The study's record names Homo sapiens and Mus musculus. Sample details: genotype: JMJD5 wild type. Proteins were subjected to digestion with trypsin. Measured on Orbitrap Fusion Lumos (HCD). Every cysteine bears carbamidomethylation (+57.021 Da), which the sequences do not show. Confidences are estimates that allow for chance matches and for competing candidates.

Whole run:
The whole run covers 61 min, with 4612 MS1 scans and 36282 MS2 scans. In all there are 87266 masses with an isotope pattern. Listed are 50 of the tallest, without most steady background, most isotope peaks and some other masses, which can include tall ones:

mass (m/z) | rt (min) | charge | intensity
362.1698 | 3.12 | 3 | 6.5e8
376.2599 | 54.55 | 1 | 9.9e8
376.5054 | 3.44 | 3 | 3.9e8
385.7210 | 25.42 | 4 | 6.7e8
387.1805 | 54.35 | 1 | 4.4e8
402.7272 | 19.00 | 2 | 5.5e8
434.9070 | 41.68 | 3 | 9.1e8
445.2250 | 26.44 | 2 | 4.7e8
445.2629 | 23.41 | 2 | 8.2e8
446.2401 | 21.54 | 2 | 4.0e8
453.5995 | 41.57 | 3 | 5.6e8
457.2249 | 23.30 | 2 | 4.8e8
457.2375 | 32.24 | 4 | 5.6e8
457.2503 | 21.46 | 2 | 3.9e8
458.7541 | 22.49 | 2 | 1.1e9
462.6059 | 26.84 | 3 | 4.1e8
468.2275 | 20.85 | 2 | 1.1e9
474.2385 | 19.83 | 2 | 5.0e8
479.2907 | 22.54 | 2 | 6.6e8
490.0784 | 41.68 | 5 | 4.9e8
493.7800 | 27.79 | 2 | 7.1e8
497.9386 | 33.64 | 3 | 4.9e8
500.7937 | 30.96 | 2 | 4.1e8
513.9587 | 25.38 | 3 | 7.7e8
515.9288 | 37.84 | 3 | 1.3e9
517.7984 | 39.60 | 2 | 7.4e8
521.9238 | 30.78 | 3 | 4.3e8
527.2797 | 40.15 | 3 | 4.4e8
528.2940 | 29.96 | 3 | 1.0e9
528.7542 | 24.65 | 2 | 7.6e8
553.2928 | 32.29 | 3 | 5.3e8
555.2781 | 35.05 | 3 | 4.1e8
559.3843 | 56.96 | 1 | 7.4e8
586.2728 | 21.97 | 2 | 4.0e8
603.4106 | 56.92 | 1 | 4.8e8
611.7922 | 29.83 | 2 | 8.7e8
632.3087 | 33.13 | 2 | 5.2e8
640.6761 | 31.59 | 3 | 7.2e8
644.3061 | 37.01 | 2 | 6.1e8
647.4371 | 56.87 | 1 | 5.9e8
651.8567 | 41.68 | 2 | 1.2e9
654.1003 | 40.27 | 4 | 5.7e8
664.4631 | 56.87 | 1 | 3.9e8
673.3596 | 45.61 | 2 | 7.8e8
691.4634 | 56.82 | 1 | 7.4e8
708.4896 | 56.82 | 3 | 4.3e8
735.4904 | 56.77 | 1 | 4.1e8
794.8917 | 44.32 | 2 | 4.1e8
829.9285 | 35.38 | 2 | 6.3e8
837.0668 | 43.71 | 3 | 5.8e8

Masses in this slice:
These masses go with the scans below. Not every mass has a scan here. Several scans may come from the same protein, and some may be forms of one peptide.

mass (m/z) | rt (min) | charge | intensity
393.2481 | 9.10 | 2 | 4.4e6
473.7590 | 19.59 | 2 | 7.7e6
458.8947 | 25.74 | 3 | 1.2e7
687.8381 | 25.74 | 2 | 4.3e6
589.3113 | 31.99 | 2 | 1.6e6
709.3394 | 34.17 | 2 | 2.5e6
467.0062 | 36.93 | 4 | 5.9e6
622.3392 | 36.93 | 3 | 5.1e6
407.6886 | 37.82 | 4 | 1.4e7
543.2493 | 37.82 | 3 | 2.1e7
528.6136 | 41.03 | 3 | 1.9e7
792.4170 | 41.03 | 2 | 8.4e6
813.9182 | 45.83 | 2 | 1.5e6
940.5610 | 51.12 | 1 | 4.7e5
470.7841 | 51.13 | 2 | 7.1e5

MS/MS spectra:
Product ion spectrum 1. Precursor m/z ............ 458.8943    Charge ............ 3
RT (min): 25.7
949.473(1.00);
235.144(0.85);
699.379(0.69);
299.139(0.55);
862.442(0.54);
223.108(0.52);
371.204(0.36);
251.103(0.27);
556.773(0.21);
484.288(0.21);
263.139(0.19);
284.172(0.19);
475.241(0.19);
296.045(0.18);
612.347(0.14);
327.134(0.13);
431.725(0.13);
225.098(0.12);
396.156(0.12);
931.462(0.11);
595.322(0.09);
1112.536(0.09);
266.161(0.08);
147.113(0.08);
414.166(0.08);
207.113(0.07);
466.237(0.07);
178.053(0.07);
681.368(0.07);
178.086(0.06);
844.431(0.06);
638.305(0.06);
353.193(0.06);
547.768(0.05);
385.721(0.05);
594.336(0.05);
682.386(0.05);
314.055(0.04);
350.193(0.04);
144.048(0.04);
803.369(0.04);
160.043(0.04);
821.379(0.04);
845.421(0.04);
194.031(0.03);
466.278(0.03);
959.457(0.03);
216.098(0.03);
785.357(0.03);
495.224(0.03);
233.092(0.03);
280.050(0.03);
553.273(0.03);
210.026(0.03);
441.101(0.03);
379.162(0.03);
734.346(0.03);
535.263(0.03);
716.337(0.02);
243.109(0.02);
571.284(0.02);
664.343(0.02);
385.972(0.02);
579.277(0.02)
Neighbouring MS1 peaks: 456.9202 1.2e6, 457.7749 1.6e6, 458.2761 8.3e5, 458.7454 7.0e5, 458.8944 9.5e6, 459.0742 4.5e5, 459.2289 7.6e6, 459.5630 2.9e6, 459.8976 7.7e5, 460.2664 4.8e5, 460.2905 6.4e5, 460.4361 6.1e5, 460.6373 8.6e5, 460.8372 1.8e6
Top candidate: VYYSYSQISHK
P(correct): 0.99
Protein: Tuftelin-interacting protein 11 (TFIP11, Q9UBB9)
Matched peaks: 147.113 is y1; 216.098 is int(SQ); 223.108 is int(YS-CO); 225.098 is int(SH); 233.092 is int(YS-H2O); 235.144 is a2; 251.103 is int(YS); 263.139 is b2; 266.161 is y2-H2O; 284.172 is y2; 299.139 is int(YY-CO); 327.134 is int(YY); 350.193 is y6(2+); 353.193 is y3-H2O; 371.204 is y3; 379.162 is int(YSQ); 396.156 is int(YYS-H2O); 414.166 is int(YYS); 431.725 is y7(2+); 466.237 is y8-H2O(2+); 466.278 is y4-H2O; 475.241 is y8(2+); 484.288 is y4; 495.224 is b4-H2O; 547.768 is y9-H2O(2+); 556.773 is y9(2+); 594.336 is y5-H2O; 595.322 is y5-NH3; 612.347 is y5; 638.305 is y10(2+); 681.368 is y6-H2O; 699.379 is y6; 844.431 is y7-H2O; 845.421 is y7-NH3; 862.442 is y7; 931.462 is y8-H2O; 949.473 is y8; 1112.536 is y9

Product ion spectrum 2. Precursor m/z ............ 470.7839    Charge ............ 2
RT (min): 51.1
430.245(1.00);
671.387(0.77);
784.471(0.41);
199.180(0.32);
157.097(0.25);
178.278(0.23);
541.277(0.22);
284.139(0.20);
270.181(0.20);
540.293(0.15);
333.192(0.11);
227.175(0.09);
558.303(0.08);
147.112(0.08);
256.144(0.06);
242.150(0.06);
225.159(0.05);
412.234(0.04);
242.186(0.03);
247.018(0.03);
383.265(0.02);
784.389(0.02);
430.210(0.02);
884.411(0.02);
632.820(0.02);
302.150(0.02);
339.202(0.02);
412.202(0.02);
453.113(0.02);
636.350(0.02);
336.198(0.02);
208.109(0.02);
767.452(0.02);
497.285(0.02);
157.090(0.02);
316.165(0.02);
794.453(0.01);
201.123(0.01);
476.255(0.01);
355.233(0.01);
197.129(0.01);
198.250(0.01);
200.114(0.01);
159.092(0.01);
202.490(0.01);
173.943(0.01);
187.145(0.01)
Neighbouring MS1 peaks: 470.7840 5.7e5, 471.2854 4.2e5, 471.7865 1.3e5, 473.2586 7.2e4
Top candidate: [+43.0058]-LILQPWK
P(correct): 0.90
Protein: Tuftelin-interacting protein 11 (TFIP11, Q9UBB9)
Matched peaks: 147.112 is y1; 157.097 is b1; 159.092 is imm W; 199.180 is int(IL-CO); 227.175 is int(IL); 242.150 is int(LQ); 242.186 is a2; 256.144 is int(PW-CO); 270.181 is b2; 284.139 is int(PW); 316.165 is y2-NH3; 333.192 is y2; 336.198 is y5(2+); 339.202 is int(LQP); 355.233 is int(ILQ); 383.265 is b3; 412.234 is y3-H2O; 430.245 is y3; 540.293 is y4-H2O; 541.277 is y4-NH3; 558.303 is y4; 671.387 is y5; 767.452 is y6-NH3; 784.471 is y6; 794.453 is b6

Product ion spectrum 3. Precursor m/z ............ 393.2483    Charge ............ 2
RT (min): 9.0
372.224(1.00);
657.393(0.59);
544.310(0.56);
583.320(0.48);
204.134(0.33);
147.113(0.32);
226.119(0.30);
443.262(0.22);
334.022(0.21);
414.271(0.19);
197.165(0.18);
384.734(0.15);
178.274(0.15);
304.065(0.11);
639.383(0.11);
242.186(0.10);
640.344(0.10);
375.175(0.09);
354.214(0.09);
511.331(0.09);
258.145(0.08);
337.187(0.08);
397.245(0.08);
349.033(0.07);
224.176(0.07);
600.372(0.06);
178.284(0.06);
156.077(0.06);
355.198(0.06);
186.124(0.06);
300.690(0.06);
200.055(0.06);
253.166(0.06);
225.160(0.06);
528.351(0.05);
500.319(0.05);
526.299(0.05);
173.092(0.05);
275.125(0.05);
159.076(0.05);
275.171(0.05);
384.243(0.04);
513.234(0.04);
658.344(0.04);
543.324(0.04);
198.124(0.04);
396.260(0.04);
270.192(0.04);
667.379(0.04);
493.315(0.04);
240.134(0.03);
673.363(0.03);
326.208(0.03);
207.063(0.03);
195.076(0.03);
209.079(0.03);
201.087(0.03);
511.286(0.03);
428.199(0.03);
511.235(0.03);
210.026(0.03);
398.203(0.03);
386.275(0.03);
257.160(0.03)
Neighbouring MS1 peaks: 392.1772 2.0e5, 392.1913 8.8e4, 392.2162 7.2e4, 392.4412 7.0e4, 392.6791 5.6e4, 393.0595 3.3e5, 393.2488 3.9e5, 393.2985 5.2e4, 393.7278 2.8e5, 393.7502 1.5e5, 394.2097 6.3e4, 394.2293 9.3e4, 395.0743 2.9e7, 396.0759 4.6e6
Top candidate: KLTAPQK
P(correct): 0.99
Protein: Tuftelin-interacting protein 11 (TFIP11, Q9UBB9)
Matched peaks: 147.113 is y1; 173.092 is int(TA); 198.124 is int(PQ-CO); 224.176 is b2-H2O; 225.160 is b2-NH3; 226.119 is int(PQ); 242.186 is b2; 257.160 is y2-H2O; 258.145 is y2-NH3; 275.171 is y2; 326.208 is b3-NH3; 354.214 is y3-H2O; 355.198 is y3-NH3; 372.224 is y3; 384.243 is parent-H2O(2+); 384.734 is parent-NH3(2+); 386.275 is a4; 396.260 is b4-H2O; 397.245 is b4-NH3; 398.203 is int(TAPQ); 414.271 is b4; 443.262 is y4; 493.315 is b5-H2O; 526.299 is y5-H2O; 544.310 is y5; 639.383 is b6; 657.393 is y6

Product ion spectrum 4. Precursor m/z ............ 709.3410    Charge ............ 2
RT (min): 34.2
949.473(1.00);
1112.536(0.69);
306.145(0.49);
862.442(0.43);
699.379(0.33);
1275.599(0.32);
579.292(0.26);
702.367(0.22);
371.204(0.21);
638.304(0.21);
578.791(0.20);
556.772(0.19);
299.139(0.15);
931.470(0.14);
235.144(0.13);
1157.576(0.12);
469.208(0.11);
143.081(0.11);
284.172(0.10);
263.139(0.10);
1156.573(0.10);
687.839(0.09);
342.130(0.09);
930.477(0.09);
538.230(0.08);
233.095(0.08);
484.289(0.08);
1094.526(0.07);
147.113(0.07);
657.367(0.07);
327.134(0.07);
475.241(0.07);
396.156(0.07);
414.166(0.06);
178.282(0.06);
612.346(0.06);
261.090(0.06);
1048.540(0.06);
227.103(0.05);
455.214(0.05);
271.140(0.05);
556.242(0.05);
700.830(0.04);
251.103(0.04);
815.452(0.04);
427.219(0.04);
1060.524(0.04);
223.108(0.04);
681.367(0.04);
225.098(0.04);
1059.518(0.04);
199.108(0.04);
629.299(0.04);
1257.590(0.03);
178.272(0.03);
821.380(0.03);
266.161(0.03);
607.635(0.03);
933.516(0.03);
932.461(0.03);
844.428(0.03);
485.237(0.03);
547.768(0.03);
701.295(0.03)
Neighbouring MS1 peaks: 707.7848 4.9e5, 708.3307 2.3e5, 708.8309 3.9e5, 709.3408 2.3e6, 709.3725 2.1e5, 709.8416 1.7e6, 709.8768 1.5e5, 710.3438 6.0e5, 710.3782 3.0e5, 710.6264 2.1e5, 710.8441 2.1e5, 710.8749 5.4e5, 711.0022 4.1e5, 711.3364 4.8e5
Compared with scan 1, the neutral mass is about 43.01 Da heavier. The peaks in common include that scan's y5, y6, y7, y8, y8(2+), y9, y9(2+) and y10(2+). Moved by the same mass: that scan's b2 to 306.145.
Top candidate: [+43.0058]-VYYSYSQISHK
P(correct): 0.85
Protein: Tuftelin-interacting protein 11 (TFIP11, Q9UBB9)
Matched peaks: 143.081 is b1; 147.113 is y1; 223.108 is int(YS-CO); 225.098 is int(SH); 251.103 is int(YS); 266.161 is y2-H2O; 284.172 is y2; 299.139 is int(YY-CO); 306.145 is b2; 327.134 is int(YY); 371.204 is y3; 396.156 is int(YYS-H2O); 414.166 is int(YYS); 469.208 is b3; 475.241 is y8(2+); 484.289 is y4; 538.230 is b4-H2O; 547.768 is y9-H2O(2+); 556.242 is b4; 556.772 is y9(2+); 612.346 is y5; 629.299 is y10-H2O(2+); 638.304 is y10(2+); 681.367 is y6-H2O; 699.379 is y6; 700.830 is parent-NH3(2+); 701.295 is b5-H2O; 844.428 is y7-H2O; 862.442 is y7; 931.470 is y8-H2O; 949.473 is y8; 1094.526 is y9-H2O; 1112.536 is y9; 1257.590 is y10-H2O; 1275.599 is y10

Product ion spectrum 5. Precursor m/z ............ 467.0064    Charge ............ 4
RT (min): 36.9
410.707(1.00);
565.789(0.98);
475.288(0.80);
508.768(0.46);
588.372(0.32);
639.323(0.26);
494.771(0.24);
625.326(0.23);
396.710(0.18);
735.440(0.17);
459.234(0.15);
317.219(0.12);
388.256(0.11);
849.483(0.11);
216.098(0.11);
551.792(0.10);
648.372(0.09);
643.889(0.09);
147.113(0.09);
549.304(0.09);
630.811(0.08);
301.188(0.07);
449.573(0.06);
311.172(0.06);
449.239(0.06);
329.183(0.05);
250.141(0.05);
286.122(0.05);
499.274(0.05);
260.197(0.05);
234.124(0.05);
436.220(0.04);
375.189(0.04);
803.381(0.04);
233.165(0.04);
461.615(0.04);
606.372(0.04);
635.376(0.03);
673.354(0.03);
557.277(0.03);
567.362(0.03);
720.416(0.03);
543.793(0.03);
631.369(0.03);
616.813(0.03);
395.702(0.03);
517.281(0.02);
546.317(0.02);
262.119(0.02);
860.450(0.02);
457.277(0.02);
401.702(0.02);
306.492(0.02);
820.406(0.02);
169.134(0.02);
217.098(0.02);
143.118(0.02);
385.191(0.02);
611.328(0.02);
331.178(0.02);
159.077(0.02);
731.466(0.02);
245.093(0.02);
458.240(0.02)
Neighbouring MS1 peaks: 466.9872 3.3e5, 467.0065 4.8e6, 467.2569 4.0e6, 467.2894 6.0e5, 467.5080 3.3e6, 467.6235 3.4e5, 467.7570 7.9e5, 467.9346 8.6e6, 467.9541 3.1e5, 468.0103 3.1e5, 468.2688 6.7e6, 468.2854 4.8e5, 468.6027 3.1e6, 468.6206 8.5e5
Top candidate: RARDYSAPVNFISAGLK
P(correct): 0.99
Protein: Tuftelin-interacting protein 11 (TFIP11, Q9UBB9)
Matched peaks: 147.113 is y1; 159.077 is int(SA); 216.098 is int(SAG); 234.124 is int(NF-CO); 250.141 is b4(2+); 260.197 is y2; 262.119 is int(NF); 306.492 is b8(3+); 311.172 is int(PVN); 317.219 is y3; 329.183 is int(ISAG); 375.189 is b6(2+); 388.256 is y4; 401.702 is b7-H2O(2+); 410.707 is b7(2+); 457.277 is y5-H2O; 458.240 is int(PVNF); 459.234 is b8(2+); 475.288 is y5; 499.274 is b4; 508.768 is b9(2+); 557.277 is b10-NH3(2+); 565.789 is b10(2+); 588.372 is y6; 630.811 is b11-NH3(2+); 639.323 is b11(2+); 735.440 is y7; 803.381 is b7-NH3; 820.406 is b7; 849.483 is y8

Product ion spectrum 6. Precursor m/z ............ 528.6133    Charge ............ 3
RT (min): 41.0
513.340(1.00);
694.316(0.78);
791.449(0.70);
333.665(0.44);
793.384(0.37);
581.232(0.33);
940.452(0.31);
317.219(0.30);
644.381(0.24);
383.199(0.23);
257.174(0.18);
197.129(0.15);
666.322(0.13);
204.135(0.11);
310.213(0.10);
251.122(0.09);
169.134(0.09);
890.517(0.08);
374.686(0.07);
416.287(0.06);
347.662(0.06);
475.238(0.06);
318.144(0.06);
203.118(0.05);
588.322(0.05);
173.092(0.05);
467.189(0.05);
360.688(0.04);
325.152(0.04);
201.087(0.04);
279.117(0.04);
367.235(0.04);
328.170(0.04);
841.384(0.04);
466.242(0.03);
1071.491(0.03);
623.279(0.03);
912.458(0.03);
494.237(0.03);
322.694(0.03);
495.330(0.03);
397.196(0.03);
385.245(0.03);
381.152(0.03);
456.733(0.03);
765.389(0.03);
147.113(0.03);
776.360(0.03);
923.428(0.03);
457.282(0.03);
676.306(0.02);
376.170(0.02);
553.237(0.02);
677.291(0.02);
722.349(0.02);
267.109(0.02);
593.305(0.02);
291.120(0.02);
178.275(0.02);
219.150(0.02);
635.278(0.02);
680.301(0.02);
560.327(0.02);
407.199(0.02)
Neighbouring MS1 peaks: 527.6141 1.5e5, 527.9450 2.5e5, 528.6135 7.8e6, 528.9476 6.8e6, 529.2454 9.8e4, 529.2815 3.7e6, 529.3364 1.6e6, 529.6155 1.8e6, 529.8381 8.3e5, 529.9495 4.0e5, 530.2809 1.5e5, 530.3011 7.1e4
Top candidate: AEEHNIVFMPVIGK
P(correct): 0.99
Protein: Tuftelin-interacting protein 11 (TFIP11, Q9UBB9)
Matched peaks: 147.113 is y1; 169.134 is int(PV-CO); 173.092 is a2; 197.129 is int(PV); 201.087 is b2; 204.135 is y2; 251.122 is int(FM-CO); 257.174 is y5(2+); 267.109 is int(EH); 279.117 is int(FM); 291.120 is b5(2+); 310.213 is int(PVI); 317.219 is y3; 322.694 is y6(2+); 328.170 is int(MPV); 347.662 is b6(2+); 367.235 is int(PVIG); 376.170 is int(FMP); 381.152 is int(EHN); 397.196 is b7(2+); 416.287 is y4; 467.189 is b4; 475.238 is int(VFMP); 494.237 is int(EHNI); 513.340 is y5; 553.237 is a5; 581.232 is b5; 644.381 is y6; 666.322 is a6; 676.306 is b6-H2O; 677.291 is b6-NH3; 694.316 is b6; 765.389 is a7; 776.360 is b7-NH3; 791.449 is y7; 793.384 is b7; 890.517 is y8; 912.458 is a8; 923.428 is b8-NH3; 940.452 is b8; 1071.491 is b9

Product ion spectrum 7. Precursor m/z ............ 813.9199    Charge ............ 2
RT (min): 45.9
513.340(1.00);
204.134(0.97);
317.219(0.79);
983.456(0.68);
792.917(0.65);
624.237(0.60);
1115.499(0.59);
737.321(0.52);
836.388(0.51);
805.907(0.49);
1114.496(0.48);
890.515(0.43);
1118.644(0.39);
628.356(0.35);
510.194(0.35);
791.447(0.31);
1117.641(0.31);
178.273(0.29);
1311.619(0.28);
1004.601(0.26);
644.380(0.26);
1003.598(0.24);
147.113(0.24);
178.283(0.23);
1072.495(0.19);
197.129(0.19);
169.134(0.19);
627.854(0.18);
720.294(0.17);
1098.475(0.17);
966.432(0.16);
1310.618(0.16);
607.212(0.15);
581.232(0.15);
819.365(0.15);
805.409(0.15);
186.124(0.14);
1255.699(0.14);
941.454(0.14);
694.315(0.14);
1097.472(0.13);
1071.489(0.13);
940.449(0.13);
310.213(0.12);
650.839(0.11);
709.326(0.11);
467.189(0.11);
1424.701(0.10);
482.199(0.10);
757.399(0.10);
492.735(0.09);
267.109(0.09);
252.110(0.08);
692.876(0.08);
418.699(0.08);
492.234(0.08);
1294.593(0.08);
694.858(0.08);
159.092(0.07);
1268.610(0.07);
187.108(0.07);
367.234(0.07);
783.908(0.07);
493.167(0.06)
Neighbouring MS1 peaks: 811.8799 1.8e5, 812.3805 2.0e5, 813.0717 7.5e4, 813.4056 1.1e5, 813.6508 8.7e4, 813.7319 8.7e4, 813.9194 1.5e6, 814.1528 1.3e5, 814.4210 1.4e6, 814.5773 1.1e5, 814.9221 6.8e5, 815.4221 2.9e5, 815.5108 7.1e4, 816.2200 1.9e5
Relative to scan 6, the neutral mass is about 43.01 Da heavier. Recurring here: that scan's y1, y2, y3, y5, y6, y7 and y8. Moved by the same mass, divided by the ion's charge: that scan's b4 to 510.194, b5 to 624.237, b6 to 737.321, b7 to 836.388, b7(2+) to 418.699.
Top candidate: [+43.0058]-AEEHNIVFMPVIGK
P(correct): 0.60
Protein: Tuftelin-interacting protein 11 (TFIP11, Q9UBB9), if the peptide is right
Matched peaks: 147.113 is y1; 169.134 is int(PV-CO); 186.124 is y2-H2O; 187.108 is y2-NH3; 197.129 is int(PV); 204.134 is y2; 252.110 is int(HN); 267.109 is int(EH); 310.213 is int(PVI); 317.219 is y3; 367.234 is int(PVIG); 418.699 is b7(2+); 482.199 is a4; 492.234 is b8(2+); 492.735 is b8(2+) 13C; 510.194 is b4; 513.340 is y5; 607.212 is b5-NH3; 624.237 is b5; 627.854 is y11(2+); 644.380 is y6; 709.326 is a6; 720.294 is b6-NH3; 737.321 is b6; 791.447 is y7; 805.409 is parent-NH3(2+); 819.365 is b7-NH3; 836.388 is b7; 890.515 is y8; 966.432 is b8-NH3; 983.456 is b8; 1003.598 is y9; 1004.601 is y9 13C; 1097.472 is b9-NH3; 1098.475 is b9-NH3 13C; 1114.496 is b9; 1115.499 is b9 13C; 1117.641 is y10; 1118.644 is y10 13C; 1310.618 is b11

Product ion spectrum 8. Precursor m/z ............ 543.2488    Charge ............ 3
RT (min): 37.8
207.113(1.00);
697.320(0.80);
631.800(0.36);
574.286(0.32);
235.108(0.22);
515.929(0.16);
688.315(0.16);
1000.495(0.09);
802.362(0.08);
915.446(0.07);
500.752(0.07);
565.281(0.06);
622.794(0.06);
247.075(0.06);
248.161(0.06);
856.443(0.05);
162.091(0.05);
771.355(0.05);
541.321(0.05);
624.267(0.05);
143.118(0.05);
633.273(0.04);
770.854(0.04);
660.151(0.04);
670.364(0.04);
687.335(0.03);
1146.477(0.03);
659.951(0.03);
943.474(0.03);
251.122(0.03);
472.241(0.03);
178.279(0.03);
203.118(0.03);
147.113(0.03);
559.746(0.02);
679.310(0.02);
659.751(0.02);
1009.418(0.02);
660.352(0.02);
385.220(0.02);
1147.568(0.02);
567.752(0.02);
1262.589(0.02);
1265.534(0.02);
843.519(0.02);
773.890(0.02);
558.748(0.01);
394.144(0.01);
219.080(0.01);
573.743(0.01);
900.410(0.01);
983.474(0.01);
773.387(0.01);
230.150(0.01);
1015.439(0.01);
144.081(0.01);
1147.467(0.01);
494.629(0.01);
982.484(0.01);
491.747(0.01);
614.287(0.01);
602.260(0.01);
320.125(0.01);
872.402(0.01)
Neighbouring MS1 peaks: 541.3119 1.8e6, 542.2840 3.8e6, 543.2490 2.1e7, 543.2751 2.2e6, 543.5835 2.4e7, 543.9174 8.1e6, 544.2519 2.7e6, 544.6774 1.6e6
Top candidate: SFMDFGSWERHTK
P(correct): 0.99
Protein: Tuftelin-interacting protein 11 (TFIP11, Q9UBB9)
Matched peaks: 147.113 is y1; 207.113 is a2; 219.080 is int(MD-CO); 230.150 is y2-H2O; 235.108 is b2; 247.075 is int(MD); 248.161 is y2; 320.125 is int(DFG); 385.220 is y3; 394.144 is int(FMD); 472.241 is y7(2+); 491.747 is y8-H2O(2+); 500.752 is y8(2+); 541.321 is y4; 565.281 is y9-H2O(2+); 574.286 is y9(2+); 622.794 is y10-H2O(2+); 631.800 is y10(2+); 670.364 is y5; 688.315 is y11-H2O(2+); 697.320 is y11(2+); 770.854 is y12(2+); 771.355 is y12(2+) 13C; 856.443 is y6; 943.474 is y7; 982.484 is y8-H2O; 983.474 is y8-NH3; 1000.495 is y8; 1147.568 is y9; 1262.589 is y10

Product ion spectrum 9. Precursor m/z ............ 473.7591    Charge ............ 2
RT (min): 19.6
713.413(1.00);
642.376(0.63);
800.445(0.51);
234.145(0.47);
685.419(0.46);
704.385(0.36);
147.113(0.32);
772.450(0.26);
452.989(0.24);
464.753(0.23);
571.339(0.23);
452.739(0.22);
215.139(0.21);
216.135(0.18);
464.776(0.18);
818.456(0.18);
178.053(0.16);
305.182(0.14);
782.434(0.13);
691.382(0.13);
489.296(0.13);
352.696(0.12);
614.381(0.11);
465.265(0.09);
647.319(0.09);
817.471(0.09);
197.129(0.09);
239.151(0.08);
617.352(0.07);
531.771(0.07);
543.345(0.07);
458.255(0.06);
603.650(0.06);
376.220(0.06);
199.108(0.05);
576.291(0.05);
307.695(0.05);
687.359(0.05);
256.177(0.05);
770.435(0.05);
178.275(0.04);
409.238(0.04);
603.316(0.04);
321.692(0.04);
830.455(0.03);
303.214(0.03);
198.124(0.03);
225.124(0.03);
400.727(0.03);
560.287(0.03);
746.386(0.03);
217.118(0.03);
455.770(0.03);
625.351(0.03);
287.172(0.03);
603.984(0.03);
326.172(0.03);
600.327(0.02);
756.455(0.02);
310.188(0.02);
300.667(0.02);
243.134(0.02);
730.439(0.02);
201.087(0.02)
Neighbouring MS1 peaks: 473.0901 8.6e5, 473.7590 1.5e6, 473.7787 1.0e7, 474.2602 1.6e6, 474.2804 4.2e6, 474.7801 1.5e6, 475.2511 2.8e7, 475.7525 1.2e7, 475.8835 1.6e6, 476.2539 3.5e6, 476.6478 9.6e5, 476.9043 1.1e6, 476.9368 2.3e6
Top candidate: ELSQWRK
P(correct): 0.95
Protein: Tuftelin-interacting protein 11 (TFIP11, Q9UBB9)
Matched peaks: 147.113 is y1; 215.139 is a2; 225.124 is b2-H2O; 243.134 is b2; 300.667 is y4-NH3(2+); 303.214 is y2; 352.696 is y5(2+); 400.727 is y6-NH3(2+); 409.238 is y6(2+); 464.753 is parent-H2O(2+); 489.296 is y3; 600.327 is y4-NH3; 617.352 is y4; 687.359 is y5-NH3; 704.385 is y5; 800.445 is y6-NH3; 817.471 is y6
Probably mixed in: VRAMLAASK, 2+, precursor 473.78. Ions: 234.145 is y2; 256.177 is b2; 305.182 is y3; 376.220 is y4; 458.255 is b4; 571.339 is b5; 642.376 is b6; 691.382 is y7; 713.413 is b7

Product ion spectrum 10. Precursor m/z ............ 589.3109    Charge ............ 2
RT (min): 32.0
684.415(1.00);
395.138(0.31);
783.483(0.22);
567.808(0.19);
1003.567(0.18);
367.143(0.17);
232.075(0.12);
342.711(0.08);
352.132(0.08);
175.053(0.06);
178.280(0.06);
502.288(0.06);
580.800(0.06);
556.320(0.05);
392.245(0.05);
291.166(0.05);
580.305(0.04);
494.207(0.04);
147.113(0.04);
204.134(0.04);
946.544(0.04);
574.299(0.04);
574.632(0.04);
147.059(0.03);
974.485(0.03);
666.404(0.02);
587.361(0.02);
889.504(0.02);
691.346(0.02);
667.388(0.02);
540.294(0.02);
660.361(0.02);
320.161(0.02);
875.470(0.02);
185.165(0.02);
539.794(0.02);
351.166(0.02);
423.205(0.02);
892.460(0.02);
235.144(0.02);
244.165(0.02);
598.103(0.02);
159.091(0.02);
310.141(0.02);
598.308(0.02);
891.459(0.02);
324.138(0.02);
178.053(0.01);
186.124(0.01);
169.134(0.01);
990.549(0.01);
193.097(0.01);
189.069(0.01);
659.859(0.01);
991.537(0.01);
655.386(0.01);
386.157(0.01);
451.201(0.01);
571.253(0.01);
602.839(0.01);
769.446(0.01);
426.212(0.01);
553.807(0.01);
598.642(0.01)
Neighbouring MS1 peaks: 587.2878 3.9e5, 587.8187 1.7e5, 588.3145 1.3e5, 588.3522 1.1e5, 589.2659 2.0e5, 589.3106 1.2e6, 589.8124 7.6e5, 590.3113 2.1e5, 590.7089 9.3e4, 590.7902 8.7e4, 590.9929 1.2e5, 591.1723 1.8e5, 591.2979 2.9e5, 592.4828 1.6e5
Top candidate: [+43.0058]-MGYVPGRGLGK
P(correct): 0.90
Protein: Tuftelin-interacting protein 11 (TFIP11, Q9UBB9)
Matched peaks: 147.059 is a1; 147.113 is y1; 175.053 is b1; 186.124 is y2-H2O; 204.134 is y2; 232.075 is b2; 320.161 is int(GYV); 342.711 is y7(2+); 367.143 is a3; 392.245 is y8(2+); 395.138 is b3; 494.207 is b4; 502.288 is y10(2+); 580.305 is parent-H2O(2+); 580.800 is parent-NH3(2+); 587.361 is y6; 667.388 is y7-NH3; 684.415 is y7; 783.483 is y8; 946.544 is y9; 974.485 is b9; 1003.567 is y10

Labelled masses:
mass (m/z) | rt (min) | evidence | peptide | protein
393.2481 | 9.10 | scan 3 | KLTAPQK | TFIP11
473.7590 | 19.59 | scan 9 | ELSQWRK | TFIP11
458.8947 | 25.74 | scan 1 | VYYSYSQISHK | TFIP11
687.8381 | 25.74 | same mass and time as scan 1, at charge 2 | VYYSYSQISHK | TFIP11
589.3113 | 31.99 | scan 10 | [+43.0058]-MGYVPGRGLGK | TFIP11
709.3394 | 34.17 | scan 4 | [+43.0058]-VYYSYSQISHK | TFIP11
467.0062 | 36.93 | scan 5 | RARDYSAPVNFISAGLK | TFIP11
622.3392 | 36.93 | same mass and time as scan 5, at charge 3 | RARDYSAPVNFISAGLK | TFIP11
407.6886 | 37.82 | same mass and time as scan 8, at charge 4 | SFMDFGSWERHTK | TFIP11
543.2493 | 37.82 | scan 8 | SFMDFGSWERHTK | TFIP11
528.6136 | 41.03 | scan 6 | AEEHNIVFMPVIGK | TFIP11
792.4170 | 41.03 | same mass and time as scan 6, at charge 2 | AEEHNIVFMPVIGK | TFIP11
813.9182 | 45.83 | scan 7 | [+43.0058]-AEEHNIVFMPVIGK (uncertain) | TFIP11, if the peptide is right
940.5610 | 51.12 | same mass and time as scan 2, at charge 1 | [+43.0058]-LILQPWK | TFIP11
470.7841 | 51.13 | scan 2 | [+43.0058]-LILQPWK | TFIP11

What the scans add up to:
- Scans 1, 2, 3, 4, 5, 6, 8, 9 and 10: 8 peptides of Tuftelin-interacting protein 11 (TFIP11, Q9UBB9). These scans cover residues 70-86, 138-150, 160-170, 221-227, 255-261, 278-288, 590-596 and 781-794 of its 837 residues. Scan 7 may belong here too.